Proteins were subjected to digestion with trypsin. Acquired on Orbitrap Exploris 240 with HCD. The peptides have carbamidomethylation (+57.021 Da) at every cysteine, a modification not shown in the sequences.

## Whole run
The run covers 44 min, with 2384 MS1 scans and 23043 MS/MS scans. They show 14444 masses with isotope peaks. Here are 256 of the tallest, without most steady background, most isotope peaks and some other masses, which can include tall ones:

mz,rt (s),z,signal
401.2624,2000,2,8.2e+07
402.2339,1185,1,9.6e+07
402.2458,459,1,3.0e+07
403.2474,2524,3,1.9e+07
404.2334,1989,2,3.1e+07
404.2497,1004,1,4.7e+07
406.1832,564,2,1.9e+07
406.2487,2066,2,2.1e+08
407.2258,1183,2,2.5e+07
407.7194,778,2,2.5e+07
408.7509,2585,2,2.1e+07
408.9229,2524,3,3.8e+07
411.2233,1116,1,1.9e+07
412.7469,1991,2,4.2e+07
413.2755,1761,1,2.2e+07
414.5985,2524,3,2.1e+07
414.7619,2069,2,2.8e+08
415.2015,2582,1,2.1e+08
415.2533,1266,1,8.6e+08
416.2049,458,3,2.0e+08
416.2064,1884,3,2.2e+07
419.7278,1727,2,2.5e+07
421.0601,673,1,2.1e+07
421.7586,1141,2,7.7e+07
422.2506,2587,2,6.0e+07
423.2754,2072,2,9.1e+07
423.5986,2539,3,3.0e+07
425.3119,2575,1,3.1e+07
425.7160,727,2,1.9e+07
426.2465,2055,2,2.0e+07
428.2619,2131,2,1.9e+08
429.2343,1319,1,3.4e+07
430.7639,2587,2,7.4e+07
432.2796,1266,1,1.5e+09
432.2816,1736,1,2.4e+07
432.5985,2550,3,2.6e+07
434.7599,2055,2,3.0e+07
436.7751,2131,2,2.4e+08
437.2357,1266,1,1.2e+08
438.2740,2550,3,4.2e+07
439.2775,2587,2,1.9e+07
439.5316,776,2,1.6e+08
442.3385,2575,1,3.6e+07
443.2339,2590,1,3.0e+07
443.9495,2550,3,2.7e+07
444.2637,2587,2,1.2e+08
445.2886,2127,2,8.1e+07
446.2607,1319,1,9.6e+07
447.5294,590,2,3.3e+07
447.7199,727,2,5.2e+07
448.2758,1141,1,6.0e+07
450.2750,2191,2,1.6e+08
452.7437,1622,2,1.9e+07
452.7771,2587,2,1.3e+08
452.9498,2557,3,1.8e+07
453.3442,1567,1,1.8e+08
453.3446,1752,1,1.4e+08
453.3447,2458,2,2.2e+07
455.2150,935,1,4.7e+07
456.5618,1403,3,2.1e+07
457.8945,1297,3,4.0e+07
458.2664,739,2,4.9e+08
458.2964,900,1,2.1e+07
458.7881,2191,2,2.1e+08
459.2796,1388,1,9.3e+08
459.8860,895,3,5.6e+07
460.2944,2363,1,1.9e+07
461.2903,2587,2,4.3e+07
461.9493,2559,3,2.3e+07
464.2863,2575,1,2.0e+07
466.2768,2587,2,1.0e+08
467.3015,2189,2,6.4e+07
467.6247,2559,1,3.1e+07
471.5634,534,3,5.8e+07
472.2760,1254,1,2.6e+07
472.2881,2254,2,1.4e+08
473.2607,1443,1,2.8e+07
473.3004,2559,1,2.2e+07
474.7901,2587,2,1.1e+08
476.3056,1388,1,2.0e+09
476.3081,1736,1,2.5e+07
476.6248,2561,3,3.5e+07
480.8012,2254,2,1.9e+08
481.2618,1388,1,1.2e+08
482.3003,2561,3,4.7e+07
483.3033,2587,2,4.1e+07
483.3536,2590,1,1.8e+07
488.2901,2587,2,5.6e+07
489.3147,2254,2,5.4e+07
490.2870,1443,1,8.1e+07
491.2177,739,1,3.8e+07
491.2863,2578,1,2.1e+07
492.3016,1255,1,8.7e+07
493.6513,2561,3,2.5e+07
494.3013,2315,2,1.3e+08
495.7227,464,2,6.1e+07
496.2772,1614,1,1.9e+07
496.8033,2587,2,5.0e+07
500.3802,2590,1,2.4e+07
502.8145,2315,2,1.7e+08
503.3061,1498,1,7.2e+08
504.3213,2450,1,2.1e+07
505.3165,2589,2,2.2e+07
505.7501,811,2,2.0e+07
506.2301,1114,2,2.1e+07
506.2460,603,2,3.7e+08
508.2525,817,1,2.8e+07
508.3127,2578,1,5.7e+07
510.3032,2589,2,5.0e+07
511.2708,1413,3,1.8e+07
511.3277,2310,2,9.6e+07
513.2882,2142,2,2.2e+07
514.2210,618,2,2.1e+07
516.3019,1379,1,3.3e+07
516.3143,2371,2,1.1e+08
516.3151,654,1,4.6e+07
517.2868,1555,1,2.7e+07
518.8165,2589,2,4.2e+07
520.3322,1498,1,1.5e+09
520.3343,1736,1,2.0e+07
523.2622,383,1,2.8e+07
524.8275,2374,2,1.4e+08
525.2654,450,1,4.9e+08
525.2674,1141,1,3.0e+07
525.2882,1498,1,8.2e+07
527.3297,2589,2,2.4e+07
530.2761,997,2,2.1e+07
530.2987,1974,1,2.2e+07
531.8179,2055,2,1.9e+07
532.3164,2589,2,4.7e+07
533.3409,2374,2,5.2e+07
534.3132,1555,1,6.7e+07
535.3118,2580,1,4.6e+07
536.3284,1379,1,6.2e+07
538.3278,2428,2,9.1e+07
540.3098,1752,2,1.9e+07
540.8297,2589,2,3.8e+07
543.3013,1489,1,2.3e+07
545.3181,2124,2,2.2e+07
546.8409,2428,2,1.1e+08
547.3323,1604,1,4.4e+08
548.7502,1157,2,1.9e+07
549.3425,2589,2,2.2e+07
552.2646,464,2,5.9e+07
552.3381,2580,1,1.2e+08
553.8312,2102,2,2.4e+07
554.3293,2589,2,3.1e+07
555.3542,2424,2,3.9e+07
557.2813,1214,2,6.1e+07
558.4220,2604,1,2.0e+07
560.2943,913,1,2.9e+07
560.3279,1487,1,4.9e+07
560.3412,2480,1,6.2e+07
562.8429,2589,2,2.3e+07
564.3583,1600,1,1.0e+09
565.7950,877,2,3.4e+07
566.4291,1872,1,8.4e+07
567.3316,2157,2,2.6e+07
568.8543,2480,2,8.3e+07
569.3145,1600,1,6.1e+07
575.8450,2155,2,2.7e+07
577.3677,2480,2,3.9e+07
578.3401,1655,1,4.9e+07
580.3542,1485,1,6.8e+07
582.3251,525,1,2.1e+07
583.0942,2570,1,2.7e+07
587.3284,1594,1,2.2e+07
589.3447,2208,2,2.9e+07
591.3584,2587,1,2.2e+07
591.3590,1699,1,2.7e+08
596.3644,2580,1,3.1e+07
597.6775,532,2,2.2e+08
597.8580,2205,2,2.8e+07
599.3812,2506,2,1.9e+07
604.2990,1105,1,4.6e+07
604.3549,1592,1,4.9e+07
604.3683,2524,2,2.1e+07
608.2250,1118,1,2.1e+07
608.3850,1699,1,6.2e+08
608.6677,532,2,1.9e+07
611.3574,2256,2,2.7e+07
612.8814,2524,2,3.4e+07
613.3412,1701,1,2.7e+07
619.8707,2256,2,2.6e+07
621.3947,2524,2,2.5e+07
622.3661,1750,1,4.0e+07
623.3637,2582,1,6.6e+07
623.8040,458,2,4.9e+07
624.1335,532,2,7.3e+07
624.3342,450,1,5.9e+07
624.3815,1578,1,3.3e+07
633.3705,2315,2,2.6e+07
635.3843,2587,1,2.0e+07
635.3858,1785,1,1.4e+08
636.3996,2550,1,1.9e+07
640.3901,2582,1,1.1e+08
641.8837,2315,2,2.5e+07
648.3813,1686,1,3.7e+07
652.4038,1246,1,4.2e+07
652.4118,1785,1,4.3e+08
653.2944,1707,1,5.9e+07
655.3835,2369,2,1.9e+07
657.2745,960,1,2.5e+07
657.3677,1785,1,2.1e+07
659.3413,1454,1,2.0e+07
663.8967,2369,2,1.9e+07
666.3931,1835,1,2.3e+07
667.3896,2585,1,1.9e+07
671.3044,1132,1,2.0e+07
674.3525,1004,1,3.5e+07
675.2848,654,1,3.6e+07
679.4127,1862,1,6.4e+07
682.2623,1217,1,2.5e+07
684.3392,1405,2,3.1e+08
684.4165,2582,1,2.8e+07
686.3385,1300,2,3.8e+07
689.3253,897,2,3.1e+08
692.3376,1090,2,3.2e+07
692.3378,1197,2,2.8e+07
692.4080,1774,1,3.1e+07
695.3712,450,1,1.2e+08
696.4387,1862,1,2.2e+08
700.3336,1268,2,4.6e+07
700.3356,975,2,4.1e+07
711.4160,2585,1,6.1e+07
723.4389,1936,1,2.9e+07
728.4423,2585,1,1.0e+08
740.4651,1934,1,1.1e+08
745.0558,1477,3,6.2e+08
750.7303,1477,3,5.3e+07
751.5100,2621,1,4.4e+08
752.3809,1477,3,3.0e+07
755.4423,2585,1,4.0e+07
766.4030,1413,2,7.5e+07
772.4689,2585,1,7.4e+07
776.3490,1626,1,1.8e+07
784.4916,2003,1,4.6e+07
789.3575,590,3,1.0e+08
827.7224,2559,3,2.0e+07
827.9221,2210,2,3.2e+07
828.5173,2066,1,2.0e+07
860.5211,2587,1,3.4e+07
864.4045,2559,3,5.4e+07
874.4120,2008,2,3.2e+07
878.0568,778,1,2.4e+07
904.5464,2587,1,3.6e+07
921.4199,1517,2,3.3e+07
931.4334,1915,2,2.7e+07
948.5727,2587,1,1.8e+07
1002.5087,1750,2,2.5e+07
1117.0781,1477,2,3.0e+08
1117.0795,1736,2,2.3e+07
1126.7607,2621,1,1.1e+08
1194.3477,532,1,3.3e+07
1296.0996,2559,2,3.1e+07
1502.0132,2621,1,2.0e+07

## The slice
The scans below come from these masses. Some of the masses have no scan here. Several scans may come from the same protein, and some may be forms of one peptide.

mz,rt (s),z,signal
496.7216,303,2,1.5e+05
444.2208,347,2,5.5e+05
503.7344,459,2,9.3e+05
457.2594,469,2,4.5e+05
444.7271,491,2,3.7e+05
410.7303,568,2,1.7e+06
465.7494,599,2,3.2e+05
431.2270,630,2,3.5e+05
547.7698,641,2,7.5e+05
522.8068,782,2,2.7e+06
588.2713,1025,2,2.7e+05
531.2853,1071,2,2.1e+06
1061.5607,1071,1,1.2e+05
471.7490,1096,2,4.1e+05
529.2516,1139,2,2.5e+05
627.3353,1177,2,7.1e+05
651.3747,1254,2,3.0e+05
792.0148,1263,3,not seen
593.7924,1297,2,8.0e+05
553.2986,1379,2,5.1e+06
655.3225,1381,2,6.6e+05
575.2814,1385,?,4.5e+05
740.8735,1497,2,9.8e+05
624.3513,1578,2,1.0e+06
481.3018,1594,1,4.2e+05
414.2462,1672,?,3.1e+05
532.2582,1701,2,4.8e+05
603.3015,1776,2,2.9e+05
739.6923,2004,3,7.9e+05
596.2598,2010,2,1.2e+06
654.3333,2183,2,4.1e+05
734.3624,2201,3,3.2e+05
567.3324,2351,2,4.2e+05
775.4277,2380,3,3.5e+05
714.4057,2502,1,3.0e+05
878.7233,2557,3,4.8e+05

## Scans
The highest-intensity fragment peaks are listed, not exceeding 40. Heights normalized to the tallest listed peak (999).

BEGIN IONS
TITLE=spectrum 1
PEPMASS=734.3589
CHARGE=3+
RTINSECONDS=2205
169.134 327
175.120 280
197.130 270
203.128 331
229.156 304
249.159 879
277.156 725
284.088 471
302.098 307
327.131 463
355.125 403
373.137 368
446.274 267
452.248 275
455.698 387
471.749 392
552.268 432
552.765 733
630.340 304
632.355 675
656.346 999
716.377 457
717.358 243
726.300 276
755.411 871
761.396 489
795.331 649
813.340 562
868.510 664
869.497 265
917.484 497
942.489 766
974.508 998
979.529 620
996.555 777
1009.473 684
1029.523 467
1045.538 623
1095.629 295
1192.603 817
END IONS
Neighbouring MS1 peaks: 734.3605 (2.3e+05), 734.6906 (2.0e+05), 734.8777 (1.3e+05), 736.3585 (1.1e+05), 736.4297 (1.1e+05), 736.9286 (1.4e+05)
Annotated peaks:
175.120	y1+ +R
446.274	y4+ +AVT
632.355	y5+ +W
761.396	y6+ +E
917.484	y8+ +GV
974.508	y9+ +G
1045.538	y10+ +A
1192.603	y11+ +F
726.300	b7+
813.340	b8+ +S
455.698	b9++ +P
1009.473	b10+ +V
795.331	b8-H2O+
Leading candidate: SEHDTGVSPVFAGGVEWAVTR (prob. 99%)

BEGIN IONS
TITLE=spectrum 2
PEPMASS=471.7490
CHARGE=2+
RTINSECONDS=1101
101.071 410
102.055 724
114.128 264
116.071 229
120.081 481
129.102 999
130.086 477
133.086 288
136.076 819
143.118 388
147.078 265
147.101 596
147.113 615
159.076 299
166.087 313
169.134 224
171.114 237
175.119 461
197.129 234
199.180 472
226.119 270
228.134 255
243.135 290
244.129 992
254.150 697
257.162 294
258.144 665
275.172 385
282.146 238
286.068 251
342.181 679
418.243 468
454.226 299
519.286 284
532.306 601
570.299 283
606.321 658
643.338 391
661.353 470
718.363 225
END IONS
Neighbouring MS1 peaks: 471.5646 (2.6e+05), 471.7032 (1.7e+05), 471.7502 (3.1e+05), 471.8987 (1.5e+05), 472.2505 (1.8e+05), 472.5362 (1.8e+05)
Annotated peaks:
147.113	y1+ +K
275.172	y2+ +Q
532.306	y5+ +SAV
661.353	y6+ +E
282.146	b3+ +(-17.03)-QGI
129.102	y1-H2O+
130.086	y1-NH3+
257.162	y2-H2O+
258.144	y2-NH3+
643.338	y6-H2O+
254.150	a3+
101.071	Imm-Q
102.055	Imm-E
Leading candidate: (-17.03)-QGIESAVQK (prob. 99%)

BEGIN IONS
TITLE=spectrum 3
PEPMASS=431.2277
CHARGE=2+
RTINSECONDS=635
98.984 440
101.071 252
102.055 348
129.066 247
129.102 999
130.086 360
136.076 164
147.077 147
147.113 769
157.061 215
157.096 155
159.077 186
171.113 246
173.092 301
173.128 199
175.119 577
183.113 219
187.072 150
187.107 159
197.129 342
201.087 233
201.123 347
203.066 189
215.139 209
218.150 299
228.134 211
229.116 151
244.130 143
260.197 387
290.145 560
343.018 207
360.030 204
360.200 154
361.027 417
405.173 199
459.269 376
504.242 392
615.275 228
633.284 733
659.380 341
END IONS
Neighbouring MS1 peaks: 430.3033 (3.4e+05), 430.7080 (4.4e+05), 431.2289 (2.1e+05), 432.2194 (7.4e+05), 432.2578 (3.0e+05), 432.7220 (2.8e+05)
Annotated peaks:
175.119	y1+ +R
360.200	y3+ +QG
459.269	y4+ +V
659.380	y6+ +SI
203.066	b2+ +SD
101.071	Imm-Q
Leading candidate: SDSIVQGR (prob. 90%)
Further peaks fit a co-eluting peptide: AGVEVDDR, charge 2, m/z 430.71; its peaks: b2+ 129.066, b3+ 228.134, y2+ 290.145, y3+ 405.173, y4+ 504.242, y5+ 633.284

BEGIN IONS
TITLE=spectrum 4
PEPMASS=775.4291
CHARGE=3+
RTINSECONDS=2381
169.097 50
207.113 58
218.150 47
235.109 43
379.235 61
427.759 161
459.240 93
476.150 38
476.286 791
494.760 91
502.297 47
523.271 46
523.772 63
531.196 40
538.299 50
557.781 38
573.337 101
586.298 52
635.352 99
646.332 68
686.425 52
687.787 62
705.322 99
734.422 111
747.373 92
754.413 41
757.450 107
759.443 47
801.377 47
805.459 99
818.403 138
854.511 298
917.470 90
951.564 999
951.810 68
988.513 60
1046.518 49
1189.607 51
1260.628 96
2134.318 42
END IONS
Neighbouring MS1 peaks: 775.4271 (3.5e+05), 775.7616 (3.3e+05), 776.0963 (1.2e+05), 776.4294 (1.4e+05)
Annotated peaks:
218.150	y2+ +AK
502.297	y5+ +GQV
573.337	y6+ +A
686.425	y7+ +L
757.450	y8+ +A
379.235	y8++
854.511	y9+ +P
427.759	y9++
951.564	y10+ +P
476.286	y10++
235.109	b2+ +YA
705.322	b7+
818.403	b8+ +I
917.470	b9+ +V
988.513	b10+ +A
1260.628	b14+
801.377	b8-NH3+
207.113	a2+
169.097	internal PA
538.299	internal PALAGQ
Leading candidate: YAGDLGQIVAGSGALPPALAGQVAK (prob. 99%)

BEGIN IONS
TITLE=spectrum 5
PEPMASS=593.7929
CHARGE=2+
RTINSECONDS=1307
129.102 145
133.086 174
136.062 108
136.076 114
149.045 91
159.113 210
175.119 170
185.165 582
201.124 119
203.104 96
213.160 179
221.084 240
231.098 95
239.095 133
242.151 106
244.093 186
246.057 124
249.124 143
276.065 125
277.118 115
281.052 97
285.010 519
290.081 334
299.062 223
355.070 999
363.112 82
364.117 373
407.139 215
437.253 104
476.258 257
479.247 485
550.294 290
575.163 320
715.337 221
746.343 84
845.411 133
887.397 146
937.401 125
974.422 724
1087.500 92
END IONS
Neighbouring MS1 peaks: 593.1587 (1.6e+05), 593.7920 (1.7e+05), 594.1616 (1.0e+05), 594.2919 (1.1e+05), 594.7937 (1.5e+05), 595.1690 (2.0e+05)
Annotated peaks:
175.119	y1+ +R
437.253	y3+ +YV
715.337	y5+ +YD
887.397	y7+ +GD
974.422	y8+ +S
1087.500	y9+ +L
213.160	b2+ +VL
185.165	a2+
136.076	Imm-Y
Leading candidate: VLSGDYDYVR (prob. 99%)

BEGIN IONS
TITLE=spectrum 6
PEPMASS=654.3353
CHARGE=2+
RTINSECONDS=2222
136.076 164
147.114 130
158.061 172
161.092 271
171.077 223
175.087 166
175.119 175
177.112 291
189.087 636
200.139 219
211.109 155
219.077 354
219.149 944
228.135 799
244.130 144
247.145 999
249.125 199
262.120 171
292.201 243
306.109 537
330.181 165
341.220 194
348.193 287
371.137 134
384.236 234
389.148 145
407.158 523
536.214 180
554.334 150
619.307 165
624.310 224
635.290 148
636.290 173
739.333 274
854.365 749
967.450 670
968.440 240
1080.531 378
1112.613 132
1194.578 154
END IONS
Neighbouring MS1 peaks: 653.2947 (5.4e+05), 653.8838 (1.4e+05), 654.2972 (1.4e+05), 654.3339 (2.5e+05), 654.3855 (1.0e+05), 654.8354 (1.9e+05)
Annotated peaks:
175.119	y1+ +R
624.310	y5+
739.333	y6+ +D
854.365	y7+ +D
967.450	y8+ +L
1080.531	y9+ +L
1194.578	y10+ +N
228.135	b2+ +IN
341.220	b3+ +L
211.109	b2-NH3+
200.139	a2+
Leading candidate: INLLDDNSFTR (prob. 99%)

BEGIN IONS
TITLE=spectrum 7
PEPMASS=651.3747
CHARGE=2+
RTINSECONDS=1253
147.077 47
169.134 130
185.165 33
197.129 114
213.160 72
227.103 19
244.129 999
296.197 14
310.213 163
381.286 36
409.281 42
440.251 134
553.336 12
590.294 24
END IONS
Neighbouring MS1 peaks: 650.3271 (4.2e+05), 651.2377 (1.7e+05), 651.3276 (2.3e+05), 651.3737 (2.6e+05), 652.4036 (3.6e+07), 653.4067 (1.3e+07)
Annotated peaks: -
Leading candidate: IASIQTVGGSGALK (prob. 60%); or something else (prob. 40%)

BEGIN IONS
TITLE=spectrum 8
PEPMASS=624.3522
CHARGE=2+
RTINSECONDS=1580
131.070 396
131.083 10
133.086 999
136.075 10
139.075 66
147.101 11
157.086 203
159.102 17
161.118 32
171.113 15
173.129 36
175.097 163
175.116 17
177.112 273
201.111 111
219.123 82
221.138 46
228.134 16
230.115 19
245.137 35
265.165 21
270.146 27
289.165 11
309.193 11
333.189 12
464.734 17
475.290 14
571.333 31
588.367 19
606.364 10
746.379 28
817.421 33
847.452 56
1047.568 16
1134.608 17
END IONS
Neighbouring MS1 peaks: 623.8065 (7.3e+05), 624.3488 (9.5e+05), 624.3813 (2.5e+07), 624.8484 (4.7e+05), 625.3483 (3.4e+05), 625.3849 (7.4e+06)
Annotated peaks:
475.290	y5+
588.367	y6+ +L
847.452	y9+ +GSD
1047.568	y11+ +SL
1134.608	y12+ +S
270.146	b3-H2O+
173.129	a2+
Leading candidate: LSSLGSDLGASIK (prob. 90%)

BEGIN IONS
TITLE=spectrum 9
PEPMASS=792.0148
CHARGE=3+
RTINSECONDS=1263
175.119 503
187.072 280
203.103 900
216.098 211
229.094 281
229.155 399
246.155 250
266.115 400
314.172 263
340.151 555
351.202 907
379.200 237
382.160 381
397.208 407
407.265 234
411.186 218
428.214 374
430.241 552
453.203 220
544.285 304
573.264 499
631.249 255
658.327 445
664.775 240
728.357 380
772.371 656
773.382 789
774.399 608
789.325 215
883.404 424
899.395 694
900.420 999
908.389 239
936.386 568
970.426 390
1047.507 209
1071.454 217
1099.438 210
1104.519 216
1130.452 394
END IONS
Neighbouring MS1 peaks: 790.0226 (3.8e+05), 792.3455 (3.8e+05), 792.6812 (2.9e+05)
Annotated peaks:
175.119	y1+ +R
430.241	y4+ +GPT
544.285	y5+ +N
658.327	y6+ +N
772.371	y7+ +N
1047.507	y9+ +FQ
1104.519	y10+ +G
216.098	b2+ +SQ
631.249	b5+ +YHD
789.325	b7+ +TG
936.386	b8+ +F
883.404	y8-NH3+
1071.454	y19-NH3++
908.389	a8+
229.094	internal GNG
Leading candidate: SQYHDTGFYGNGFQNNNGPTR (prob. 99%)

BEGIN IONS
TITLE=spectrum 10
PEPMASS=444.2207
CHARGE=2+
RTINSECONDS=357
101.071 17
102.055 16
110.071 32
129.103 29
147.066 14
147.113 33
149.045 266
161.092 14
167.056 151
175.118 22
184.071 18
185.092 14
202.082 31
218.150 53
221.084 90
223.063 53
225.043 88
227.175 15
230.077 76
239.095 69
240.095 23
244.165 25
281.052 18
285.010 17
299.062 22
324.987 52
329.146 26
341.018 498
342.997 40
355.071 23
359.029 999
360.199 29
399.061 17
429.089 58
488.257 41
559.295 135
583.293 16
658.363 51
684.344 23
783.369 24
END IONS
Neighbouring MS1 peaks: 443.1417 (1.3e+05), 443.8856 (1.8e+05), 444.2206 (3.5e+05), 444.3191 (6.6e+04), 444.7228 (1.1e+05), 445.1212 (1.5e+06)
Annotated peaks:
175.118	y1+ +R
360.199	y3+ +AN
488.257	y4+ +Q
559.295	y5+ +A
658.363	y6+ +V
230.077	b2+ +ND
329.146	b3+ +V
202.082	a2+
101.071	Imm-Q
Leading candidate: NDVAQANR (prob. 90%)

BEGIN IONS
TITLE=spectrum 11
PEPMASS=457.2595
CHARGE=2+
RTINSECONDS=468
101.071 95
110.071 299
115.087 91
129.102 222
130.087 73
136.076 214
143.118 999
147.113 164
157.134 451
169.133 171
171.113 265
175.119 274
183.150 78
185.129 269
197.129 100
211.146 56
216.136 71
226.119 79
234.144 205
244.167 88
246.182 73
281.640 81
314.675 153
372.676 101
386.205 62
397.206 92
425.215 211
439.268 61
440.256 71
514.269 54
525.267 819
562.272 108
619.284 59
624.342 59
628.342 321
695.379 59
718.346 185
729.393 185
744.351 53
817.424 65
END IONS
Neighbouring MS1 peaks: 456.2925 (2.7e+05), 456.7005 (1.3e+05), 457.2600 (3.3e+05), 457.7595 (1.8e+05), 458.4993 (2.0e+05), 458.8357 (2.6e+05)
Annotated peaks:
147.113	y1+ +K
628.342	y5+
314.675	y5++
729.393	y6+ +T
185.129	b2+ +AL
129.102	y1-H2O+
130.087	y1-NH3+
386.205	y3-NH3+
157.134	a2+
101.071	Imm-Q
Leading candidate: ALTPQQQK (prob. 90%)

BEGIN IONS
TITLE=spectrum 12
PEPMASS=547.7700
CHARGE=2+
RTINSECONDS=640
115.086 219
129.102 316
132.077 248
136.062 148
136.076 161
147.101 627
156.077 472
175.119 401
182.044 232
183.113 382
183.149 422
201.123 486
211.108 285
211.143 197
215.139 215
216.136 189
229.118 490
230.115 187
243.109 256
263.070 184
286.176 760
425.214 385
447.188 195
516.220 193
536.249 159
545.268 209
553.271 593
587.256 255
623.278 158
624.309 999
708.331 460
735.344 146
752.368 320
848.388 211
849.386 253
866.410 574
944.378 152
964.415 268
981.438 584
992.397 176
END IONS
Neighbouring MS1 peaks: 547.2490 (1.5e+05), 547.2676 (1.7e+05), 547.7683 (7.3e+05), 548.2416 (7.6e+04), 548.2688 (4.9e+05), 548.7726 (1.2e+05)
Annotated peaks:
175.119	y1+ +R
425.214	y3+ +SY
553.271	y4+ +Q
624.309	y5+ +A
752.368	y6+ +Q
866.410	y7+ +N
981.438	y8+ +D
229.118	b2+ +LD
536.249	y4-NH3+
735.344	y6-NH3+
849.386	y7-NH3+
964.415	y8-NH3+
211.108	b2-H2O+
201.123	a2+
243.109	internal NQ
136.076	Imm-Y
Leading candidate: LDNQAQSYR (prob. 75%); or something else (prob. 25%)

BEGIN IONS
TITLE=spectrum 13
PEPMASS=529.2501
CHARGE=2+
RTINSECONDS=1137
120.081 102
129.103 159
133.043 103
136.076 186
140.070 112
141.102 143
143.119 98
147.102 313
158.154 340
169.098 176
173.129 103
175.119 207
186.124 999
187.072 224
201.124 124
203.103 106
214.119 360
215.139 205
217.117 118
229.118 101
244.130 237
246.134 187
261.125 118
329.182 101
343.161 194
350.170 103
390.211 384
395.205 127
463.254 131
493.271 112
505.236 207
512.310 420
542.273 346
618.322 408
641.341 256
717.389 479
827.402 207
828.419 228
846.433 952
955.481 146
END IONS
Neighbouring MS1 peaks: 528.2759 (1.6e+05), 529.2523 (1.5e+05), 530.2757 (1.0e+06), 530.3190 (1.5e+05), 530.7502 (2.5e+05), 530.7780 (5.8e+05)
Annotated peaks:
175.119	y1+ +R
395.205	y3+ +YG
542.273	y4+ +F
641.341	y5+ +V
827.402	y7+ +GE
203.103	a2+
120.081	Imm-F
136.076	Imm-Y
Leading candidate: ETGEVFYGR (prob. 99%)

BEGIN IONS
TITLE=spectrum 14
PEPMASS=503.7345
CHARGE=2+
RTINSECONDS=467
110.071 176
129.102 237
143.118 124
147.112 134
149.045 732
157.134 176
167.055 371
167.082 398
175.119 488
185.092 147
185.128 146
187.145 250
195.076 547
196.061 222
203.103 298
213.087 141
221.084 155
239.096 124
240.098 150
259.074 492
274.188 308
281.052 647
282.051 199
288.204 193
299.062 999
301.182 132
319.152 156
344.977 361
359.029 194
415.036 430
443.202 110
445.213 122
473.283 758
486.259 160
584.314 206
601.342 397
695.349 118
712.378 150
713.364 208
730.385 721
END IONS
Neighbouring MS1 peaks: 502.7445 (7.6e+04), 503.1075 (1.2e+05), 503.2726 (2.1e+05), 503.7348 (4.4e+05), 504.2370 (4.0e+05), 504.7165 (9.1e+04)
Annotated peaks:
175.119	y1+ +R
288.204	y2+ +I
473.283	y4+ +GQ
601.342	y5+ +Q
730.385	y6+ +E
584.314	y5-NH3+
712.378	y6-H2O+
713.364	y6-NH3+
213.087	b2-CH4SO+
259.074	b2-H2O+
Leading candidate: EM(+15.99)EQGQIR (prob. 99%)

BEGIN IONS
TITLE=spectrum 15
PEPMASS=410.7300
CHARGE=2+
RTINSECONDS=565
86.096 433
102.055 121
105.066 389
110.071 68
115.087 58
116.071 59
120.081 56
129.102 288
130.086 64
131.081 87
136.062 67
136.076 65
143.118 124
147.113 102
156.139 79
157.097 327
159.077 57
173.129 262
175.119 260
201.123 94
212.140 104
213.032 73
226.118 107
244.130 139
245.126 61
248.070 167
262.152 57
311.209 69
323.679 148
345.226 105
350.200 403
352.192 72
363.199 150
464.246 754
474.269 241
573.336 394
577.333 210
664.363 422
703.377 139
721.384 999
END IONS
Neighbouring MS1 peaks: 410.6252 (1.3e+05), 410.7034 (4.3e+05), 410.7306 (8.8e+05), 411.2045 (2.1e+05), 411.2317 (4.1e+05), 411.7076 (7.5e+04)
Annotated peaks:
175.119	y1+ +R
262.152	y2+ +S
363.199	y3+ +T
464.246	y4+ +T
577.333	y5+ +I
664.363	y6+ +S
721.384	y7+ +G
157.097	b2+ +VG
244.130	b3+ +S
245.126	y2-NH3+
323.679	y6-H2O++
703.377	y7-H2O+
352.192	y7-H2O++
226.118	b3-H2O+
129.102	a2+
173.129	internal SI-CO
201.123	internal SI
86.096	Imm-L/I
Leading candidate: VGSITTSR (prob. 99%)

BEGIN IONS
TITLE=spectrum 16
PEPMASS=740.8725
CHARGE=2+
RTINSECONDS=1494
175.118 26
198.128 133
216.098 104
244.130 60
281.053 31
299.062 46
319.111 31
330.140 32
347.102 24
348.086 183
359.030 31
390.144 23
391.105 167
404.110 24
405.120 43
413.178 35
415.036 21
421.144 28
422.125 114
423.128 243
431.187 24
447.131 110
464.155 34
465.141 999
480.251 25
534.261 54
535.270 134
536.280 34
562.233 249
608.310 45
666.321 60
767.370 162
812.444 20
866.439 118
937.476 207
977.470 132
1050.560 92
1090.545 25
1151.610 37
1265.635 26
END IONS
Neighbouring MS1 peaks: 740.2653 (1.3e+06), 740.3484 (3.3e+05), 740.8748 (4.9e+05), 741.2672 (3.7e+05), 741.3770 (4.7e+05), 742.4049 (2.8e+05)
Annotated peaks:
175.118	y1+ +R
480.251	y4+ +AFS
666.321	y6+ +GE
767.370	y7+ +T
866.439	y8+ +V
937.476	y9+ +A
1050.560	y10+ +L
1151.610	y11+ +T
1265.635	y12+ +N
216.098	b2+ +TN
330.140	b3+ +N
431.187	b4+ +T
413.178	b4-H2O+
Leading candidate: TNNTLAVTGEAFSR (prob. 99%)

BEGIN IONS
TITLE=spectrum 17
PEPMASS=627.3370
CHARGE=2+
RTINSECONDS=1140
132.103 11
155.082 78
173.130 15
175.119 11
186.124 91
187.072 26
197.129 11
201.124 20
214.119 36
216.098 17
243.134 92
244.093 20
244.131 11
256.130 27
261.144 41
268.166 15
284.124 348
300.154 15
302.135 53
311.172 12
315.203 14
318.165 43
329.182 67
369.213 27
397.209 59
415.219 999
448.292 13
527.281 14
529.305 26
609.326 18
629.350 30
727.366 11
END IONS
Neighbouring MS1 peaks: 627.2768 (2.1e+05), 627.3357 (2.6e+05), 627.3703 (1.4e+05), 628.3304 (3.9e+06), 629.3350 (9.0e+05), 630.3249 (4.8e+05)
Annotated peaks:
315.203	y3+ +PAK
527.281	y5+ +PD
727.366	y7+ +AE
201.124	y2-NH3+
155.082	b2-H2O+
268.166	b3-H2O+
Leading candidate: ATLAAVAEPDPAK (prob. 90%)

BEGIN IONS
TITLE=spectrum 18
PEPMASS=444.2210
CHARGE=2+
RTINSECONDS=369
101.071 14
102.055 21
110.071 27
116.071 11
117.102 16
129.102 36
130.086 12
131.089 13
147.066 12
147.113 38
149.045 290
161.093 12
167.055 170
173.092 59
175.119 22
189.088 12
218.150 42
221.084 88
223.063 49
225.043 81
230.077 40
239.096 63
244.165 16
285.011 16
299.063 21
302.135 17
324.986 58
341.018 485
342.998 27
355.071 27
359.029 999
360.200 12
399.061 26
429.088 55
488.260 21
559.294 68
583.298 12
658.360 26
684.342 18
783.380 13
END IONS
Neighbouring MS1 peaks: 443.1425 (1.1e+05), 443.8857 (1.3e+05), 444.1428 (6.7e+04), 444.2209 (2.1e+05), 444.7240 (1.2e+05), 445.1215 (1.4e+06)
Same precursor as scan 10 and at about the same time. The peaks in common include that scan's b2+, y1+, y3+, y4+, y5+ and y6+.
Annotated peaks:
175.119	y1+ +R
360.200	y3+ +AN
488.260	y4+ +Q
559.294	y5+ +A
658.360	y6+ +V
230.077	b2+ +ND
101.071	Imm-Q
Leading candidate: NDVAQANR (prob. 90%)

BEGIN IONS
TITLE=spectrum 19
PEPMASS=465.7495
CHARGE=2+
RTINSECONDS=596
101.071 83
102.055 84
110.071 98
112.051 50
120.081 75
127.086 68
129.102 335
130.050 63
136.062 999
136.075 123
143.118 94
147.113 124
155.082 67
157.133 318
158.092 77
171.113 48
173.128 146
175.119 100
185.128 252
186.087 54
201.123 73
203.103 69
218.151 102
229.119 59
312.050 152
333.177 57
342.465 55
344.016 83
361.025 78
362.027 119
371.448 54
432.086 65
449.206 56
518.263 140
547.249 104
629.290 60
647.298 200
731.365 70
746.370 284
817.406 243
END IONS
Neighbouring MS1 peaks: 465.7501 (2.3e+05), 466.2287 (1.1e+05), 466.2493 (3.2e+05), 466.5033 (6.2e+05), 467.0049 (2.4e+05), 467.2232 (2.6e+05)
Annotated peaks:
147.113	y1+ +K
218.151	y2+ +A
333.177	y3+ +D
518.263	y5+ +GQ
647.298	y6+ +E
746.370	y7+ +V
817.406	y8+ +A
185.128	b2+ +IA
129.102	y1-H2O+
201.123	y2-NH3+
629.290	y6-H2O+
157.133	a2+
101.071	Imm-Q
102.055	Imm-E
Leading candidate: IAVEGQDAK (prob. 99%)

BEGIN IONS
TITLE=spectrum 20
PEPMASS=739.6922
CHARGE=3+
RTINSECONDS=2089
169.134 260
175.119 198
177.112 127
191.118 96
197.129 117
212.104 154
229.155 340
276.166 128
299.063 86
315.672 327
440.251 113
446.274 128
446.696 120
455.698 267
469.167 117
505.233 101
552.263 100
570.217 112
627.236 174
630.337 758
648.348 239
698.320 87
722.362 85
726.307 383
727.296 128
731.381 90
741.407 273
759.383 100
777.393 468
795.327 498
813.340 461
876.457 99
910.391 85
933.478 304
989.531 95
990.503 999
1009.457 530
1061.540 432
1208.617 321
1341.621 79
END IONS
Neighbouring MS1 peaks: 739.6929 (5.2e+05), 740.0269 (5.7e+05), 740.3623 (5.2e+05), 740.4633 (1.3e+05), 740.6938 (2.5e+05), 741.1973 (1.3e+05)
Against scan 1, the neutral mass is about 16.00 Da heavier. The peaks in common include scan 1's b7+, b8+, b9++, b10+, y1+ and y4+. Moved by the same mass: that scan's y5+ to 648.348, y6+ to 777.393, y8+ to 933.478, y9+ to 990.503, y10+ to 1061.540.
Annotated peaks:
175.119	y1+ +R
276.166	y2+ +T
446.274	y4+ +AV
648.348	y5+ +W(+15.99)
777.393	y6+ +E
876.457	y7+ +V
933.478	y8+ +G
990.503	y9+ +G
1061.540	y10+ +A
1208.617	y11+ +F
469.167	b4+
570.217	b5+ +T
627.236	b6+ +G
726.307	b7+ +V
813.340	b8+ +S
910.391	b9+ +P
455.698	b9++
1009.457	b10+ +V
505.233	b10++
1341.621	b14+
630.337	y5-H2O+
315.672	y5-H2O++
759.383	y6-H2O+
795.327	b8-H2O+
446.696	b9-H2O++
169.134	internal PV-CO
197.129	internal PV
Leading candidate: SEHDTGVSPVFAGGVEW(+15.99)AVTR (prob. 90%)

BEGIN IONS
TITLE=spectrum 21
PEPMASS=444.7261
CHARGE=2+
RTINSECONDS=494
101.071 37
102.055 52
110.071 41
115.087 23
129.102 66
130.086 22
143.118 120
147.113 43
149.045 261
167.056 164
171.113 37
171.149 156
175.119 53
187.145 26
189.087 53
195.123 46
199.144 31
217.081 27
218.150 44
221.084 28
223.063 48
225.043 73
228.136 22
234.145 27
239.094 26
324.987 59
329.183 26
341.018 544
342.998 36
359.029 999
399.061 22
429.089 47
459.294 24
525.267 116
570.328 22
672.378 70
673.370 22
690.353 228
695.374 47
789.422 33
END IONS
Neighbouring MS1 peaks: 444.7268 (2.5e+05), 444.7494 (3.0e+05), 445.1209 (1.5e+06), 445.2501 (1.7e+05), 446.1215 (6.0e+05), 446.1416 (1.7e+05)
Annotated peaks:
147.113	y1+ +K
218.150	y2+ +A
459.294	y4+ +LQ
129.102	y1-H2O+
130.086	y1-NH3+
329.183	y3-NH3+
570.328	y5-NH3+
101.071	Imm-Q
102.055	Imm-E
Leading candidate: DGEQLQAK (prob. 90%)

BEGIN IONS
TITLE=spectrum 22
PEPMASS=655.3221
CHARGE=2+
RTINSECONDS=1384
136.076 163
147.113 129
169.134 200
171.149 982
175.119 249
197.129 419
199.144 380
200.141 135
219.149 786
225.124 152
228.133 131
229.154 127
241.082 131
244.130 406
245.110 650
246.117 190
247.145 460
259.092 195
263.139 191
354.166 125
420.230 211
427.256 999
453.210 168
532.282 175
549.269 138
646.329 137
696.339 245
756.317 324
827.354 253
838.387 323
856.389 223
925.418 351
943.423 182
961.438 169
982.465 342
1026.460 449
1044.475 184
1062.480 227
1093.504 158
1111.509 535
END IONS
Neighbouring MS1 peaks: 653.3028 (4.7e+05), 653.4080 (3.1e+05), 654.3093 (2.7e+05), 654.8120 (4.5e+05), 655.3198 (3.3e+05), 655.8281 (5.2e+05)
Annotated peaks:
147.113	y1+ +K
420.230	y3+ +CL
549.269	y4+ +E
696.339	y5+ +F
982.465	y8+ +GTQ
1111.509	y9+ +E
199.144	b2+ +VV
1093.504	y9-H2O+
171.149	a2+
646.329	p-H2O++
Leading candidate: VVEGTQFECLK (prob. 90%)

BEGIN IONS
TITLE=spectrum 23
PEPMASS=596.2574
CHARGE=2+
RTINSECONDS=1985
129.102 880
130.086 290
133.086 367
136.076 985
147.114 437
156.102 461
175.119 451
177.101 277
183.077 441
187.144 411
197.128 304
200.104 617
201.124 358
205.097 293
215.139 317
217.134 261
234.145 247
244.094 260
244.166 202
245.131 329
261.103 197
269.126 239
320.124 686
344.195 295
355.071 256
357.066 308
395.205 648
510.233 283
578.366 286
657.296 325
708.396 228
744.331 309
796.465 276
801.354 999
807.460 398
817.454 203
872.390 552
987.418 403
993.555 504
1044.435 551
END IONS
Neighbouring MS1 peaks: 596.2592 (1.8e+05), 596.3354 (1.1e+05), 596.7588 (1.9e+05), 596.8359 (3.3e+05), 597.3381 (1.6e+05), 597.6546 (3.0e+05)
Annotated peaks:
175.119	y1+ +R
395.205	y3+ +YG
510.233	y4+ +D
657.296	y5+ +F
744.331	y6+ +S
801.354	y7+ +G
872.390	y8+ +A
987.418	y9+ +D
1044.435	y10+ +G
205.097	b2+ +FG
320.124	b3+ +D
177.101	a2+
244.094	internal GDA
136.076	Imm-Y
Leading candidate: FGDAGSFDYGR (prob. 99%)

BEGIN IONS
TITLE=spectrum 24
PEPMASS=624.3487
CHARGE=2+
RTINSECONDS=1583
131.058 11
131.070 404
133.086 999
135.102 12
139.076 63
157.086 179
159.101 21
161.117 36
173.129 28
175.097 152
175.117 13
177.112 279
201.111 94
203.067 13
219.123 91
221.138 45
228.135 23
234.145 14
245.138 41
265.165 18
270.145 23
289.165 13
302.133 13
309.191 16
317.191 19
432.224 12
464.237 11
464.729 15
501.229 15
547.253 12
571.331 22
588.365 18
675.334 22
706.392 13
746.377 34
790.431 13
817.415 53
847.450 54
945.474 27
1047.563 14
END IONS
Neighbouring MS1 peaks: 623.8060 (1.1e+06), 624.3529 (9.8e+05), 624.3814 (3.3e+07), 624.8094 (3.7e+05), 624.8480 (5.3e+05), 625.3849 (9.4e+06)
Same precursor as scan 8 and at about the same time. The peaks in common include that scan's y6+, y9+ and y11+.
Annotated peaks:
588.365	y6+
790.431	y8+ +SD
847.450	y9+ +G
1047.563	y11+ +SL
270.145	b3-H2O+
173.129	a2+
Leading candidate: LSSLGSDLGASIK (prob. 90%)
Further peaks fit a co-eluting peptide: SDVQAAKDDAAR, charge 2, m/z 623.80; its peaks: y1+ 175.117, b2+ 203.067, b3+ 302.133, y3+ 317.191, b5+ 501.229, y7+ 746.377, y8+ 817.415, y9+ 945.474

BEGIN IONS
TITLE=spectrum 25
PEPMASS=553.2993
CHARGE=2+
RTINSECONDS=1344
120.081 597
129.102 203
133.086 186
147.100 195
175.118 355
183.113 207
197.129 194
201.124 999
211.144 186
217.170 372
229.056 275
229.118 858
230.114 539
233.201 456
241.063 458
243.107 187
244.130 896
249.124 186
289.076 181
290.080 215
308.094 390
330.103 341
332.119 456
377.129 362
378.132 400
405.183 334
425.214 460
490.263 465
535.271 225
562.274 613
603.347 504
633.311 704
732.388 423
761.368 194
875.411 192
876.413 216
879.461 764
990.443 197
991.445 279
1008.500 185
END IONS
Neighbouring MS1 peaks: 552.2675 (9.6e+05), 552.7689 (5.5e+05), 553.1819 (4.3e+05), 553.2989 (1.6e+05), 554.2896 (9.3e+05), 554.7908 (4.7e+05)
Annotated peaks:
761.368	b7+
129.102	y1-H2O+
120.081	Imm-F
Leading candidate: VSDVVNFPTK (prob. 60%); or something else (prob. 40%)
Further peaks fit a co-eluting peptide: LDNQAHSYR, charge 2, m/z 552.27; its peaks: y1+ 175.118, b2+ 229.118, y3+ 425.214, y4+ 562.274, y5+ 633.311, y7+ 875.411, y8+ 990.443

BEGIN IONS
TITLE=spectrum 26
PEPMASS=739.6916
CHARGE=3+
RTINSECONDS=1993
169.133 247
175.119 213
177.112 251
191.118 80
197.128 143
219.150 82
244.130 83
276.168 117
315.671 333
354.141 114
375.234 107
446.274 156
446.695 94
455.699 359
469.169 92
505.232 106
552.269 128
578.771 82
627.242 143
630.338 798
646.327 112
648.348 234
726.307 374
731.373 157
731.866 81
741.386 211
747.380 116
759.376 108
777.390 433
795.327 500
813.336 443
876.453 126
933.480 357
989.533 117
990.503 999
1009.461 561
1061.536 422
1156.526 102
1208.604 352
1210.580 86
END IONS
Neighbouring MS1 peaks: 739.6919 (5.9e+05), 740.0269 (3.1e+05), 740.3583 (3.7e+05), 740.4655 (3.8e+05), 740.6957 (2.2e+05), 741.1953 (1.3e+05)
Same precursor as scan 20, but 2 min earlier. Recurring here: scan 20's y4+, y5+, y6+, y7+, y8+, y9+, y10+ and y11+.
Annotated peaks:
175.119	y1+ +R
276.168	y2+ +T
375.234	y3+ +V
446.274	y4+ +A
648.348	y5+ +W(+15.99)
777.390	y6+ +E
876.453	y7+ +V
933.480	y8+ +G
990.503	y9+ +G
1061.536	y10+ +A
1208.604	y11+ +F
354.141	b3+ +SEH
469.169	b4+ +D
627.242	b6+ +TG
726.307	b7+ +V
813.336	b8+ +S
455.699	b9++ +P
1009.461	b10+ +V
505.232	b10++
1156.526	b11+ +F
578.771	b11++
630.338	y5-H2O+
315.671	y5-H2O++
759.376	y6-H2O+
795.327	b8-H2O+
446.695	b9-H2O++
169.133	internal PV-CO
197.128	internal PV
244.130	internal GVS
Leading candidate: SEHDTGVSPVFAGGVEW(+15.99)AVTR (prob. 90%)

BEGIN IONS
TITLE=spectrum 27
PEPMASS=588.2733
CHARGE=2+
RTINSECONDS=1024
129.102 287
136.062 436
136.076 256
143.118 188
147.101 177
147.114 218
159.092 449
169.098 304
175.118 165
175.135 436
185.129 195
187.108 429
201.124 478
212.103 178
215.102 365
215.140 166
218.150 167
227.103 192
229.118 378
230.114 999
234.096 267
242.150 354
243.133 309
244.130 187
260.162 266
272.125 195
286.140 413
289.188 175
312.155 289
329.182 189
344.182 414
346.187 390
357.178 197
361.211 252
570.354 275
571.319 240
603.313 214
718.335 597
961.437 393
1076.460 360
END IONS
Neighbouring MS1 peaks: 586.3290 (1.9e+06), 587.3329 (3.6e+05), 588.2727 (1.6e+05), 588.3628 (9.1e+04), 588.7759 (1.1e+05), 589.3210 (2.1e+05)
Annotated peaks:
147.114	y1+ +K
218.150	y2+ +A
289.188	y3+ +A
603.313	y6+ +NAE
718.335	y7+ +D
961.437	y9+ +GW
1076.460	y10+ +D
215.102	b2+ +VD
272.125	b3+ +G
129.102	y1-H2O+
201.124	y2-NH3+
187.108	a2+
244.130	a3+
159.092	Imm-W
Leading candidate: VDGWDNAEAAK (prob. 99%)

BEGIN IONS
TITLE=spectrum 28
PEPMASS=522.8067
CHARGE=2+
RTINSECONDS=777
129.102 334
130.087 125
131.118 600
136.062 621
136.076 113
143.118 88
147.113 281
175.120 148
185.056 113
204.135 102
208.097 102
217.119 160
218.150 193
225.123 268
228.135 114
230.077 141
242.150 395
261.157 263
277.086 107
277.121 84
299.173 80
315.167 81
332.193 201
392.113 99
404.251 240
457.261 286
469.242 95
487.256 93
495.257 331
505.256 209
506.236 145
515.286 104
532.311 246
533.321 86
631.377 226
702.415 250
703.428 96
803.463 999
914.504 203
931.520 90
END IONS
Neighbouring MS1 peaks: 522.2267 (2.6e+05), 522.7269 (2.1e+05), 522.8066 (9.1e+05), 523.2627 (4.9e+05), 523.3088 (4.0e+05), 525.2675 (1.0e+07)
Annotated peaks:
147.113	y1+ +K
218.150	y2+ +A
404.251	y4+ +SV
532.311	y5+ +Q
631.377	y6+ +V
702.415	y7+ +A
803.463	y8+ +T
931.520	y9+ +Q
242.150	b2+ +IQ
129.102	y1-H2O+
130.087	y1-NH3+
515.286	y5-NH3+
457.261	y9-H2O++
225.123	b2-NH3+
228.135	internal VQ
299.173	internal AVQ
315.167	internal VQS
Leading candidate: IQTAVQSVAK (prob. 99%)

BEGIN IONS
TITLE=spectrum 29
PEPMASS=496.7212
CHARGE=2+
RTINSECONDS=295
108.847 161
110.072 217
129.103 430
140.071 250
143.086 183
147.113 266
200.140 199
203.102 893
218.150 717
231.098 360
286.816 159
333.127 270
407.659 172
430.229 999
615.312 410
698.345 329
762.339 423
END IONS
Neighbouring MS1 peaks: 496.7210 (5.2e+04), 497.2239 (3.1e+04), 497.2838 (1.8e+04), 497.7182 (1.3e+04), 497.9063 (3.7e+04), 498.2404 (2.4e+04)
Annotated peaks:
147.113	y1+ +K
218.150	y2+ +A
430.229	y4+ +PD
615.312	y6+ +GQ
762.339	y7+ +M(+15.99)
231.098	b2+ +TE
129.103	y1-H2O+
200.140	y2-H2O+
698.345	y7-CH4SO+
203.102	a2+
Leading candidate: TEM(+15.99)GQPDAK (prob. 99%)

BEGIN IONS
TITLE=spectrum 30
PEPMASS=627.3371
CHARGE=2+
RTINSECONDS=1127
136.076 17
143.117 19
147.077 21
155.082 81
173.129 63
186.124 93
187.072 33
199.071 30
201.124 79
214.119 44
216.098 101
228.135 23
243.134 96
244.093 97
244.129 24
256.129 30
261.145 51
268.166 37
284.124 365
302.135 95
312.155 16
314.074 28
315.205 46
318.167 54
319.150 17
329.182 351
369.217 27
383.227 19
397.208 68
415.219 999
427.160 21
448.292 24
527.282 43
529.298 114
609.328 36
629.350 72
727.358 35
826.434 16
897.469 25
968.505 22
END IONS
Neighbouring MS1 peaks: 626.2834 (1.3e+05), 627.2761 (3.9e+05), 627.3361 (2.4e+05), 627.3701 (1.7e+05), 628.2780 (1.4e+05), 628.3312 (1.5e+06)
Same precursor as scan 17 and at about the same time. Shared peaks include that scan's y3+, y5+ and y7+.
Annotated peaks:
315.205	y3+ +PAK
527.282	y5+ +PD
727.358	y7+ +AE
826.434	y8+ +V
897.469	y9+ +A
968.505	y10+ +A
201.124	y2-NH3+
155.082	b2-H2O+
268.166	b3-H2O+
Leading candidate: ATLAAVAEPDPAK (prob. 90%)

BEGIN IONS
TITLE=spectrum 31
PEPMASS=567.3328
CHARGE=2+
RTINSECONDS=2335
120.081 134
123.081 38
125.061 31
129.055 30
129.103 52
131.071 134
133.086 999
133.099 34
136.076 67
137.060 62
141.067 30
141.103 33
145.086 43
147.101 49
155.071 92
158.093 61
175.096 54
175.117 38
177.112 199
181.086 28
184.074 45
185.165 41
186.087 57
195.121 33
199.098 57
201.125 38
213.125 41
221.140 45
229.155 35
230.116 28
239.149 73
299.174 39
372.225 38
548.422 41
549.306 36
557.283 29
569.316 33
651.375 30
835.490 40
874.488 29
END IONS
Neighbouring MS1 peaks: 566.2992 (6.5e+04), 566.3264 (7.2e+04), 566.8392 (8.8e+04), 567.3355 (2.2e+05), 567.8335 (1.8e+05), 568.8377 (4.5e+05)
Annotated peaks:
651.375	y5+
835.490	y7+ +AI
186.087	b2+ +NA
299.174	b3+ +L
129.103	y1-H2O+
158.093	a2+
136.076	Imm-Y
Leading candidate: NALAIVEYLK (prob. 90%)

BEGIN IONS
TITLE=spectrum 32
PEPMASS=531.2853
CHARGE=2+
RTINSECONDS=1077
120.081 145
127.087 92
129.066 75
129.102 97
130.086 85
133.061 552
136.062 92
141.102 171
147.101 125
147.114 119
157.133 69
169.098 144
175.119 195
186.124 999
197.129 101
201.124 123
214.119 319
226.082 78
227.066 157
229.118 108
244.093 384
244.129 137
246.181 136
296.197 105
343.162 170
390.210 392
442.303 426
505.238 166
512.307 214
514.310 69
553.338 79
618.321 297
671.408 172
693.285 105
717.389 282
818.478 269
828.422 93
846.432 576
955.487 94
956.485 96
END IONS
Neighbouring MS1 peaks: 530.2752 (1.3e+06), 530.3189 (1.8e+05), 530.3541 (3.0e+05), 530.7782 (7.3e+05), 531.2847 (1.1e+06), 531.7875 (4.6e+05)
Annotated peaks:
147.114	y1+ +K
246.181	y2+ +V
442.303	y4+ +PV
671.408	y6+ +TQ
818.478	y7+ +F
244.093	b2+ +DQ
129.102	y1-H2O+
130.086	y1-NH3+
553.338	y5-NH3+
226.082	b2-H2O+
227.066	b2-NH3+
296.197	internal PVV
120.081	Imm-F
Leading candidate: DQFTQPVVK (prob. 99%)
Further peaks fit a co-eluting peptide: NVEVLDSGAR, charge 2, m/z 530.27; its peaks: y1+ 175.119, b2+ 214.119, b3+ 343.162, y4+ 390.210, y5+ 505.238, y6+ 618.321, y7+ 717.389, y8+ 846.432

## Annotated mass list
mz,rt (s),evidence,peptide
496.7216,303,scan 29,TEM(+15.99)GQPDAK
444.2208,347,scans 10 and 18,NDVAQANR
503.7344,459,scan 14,EM(+15.99)EQGQIR
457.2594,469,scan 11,ALTPQQQK
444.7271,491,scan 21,DGEQLQAK
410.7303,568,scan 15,VGSITTSR
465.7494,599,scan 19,IAVEGQDAK
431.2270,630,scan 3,SDSIVQGR
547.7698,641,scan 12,LDNQAQSYR (uncertain)
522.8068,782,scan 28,IQTAVQSVAK
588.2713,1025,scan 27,VDGWDNAEAAK
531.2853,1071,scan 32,DQFTQPVVK
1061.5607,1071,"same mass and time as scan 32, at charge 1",DQFTQPVVK
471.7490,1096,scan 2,(-17.03)-QGIESAVQK
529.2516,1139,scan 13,ETGEVFYGR
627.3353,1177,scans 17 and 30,ATLAAVAEPDPAK
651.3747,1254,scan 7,IASIQTVGGSGALK (uncertain)
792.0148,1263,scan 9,SQYHDTGFYGNGFQNNNGPTR
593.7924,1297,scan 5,VLSGDYDYVR
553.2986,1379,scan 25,VSDVVNFPTK (uncertain)
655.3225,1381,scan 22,VVEGTQFECLK
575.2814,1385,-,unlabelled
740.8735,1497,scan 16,TNNTLAVTGEAFSR
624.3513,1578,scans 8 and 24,LSSLGSDLGASIK
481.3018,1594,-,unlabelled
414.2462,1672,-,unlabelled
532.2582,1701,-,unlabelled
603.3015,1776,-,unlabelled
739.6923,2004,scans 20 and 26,SEHDTGVSPVFAGGVEW(+15.99)AVTR
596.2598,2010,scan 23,FGDAGSFDYGR
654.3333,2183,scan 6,INLLDDNSFTR
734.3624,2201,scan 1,SEHDTGVSPVFAGGVEWAVTR
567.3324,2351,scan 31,NALAIVEYLK
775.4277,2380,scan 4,YAGDLGQIVAGSGALPPALAGQVAK
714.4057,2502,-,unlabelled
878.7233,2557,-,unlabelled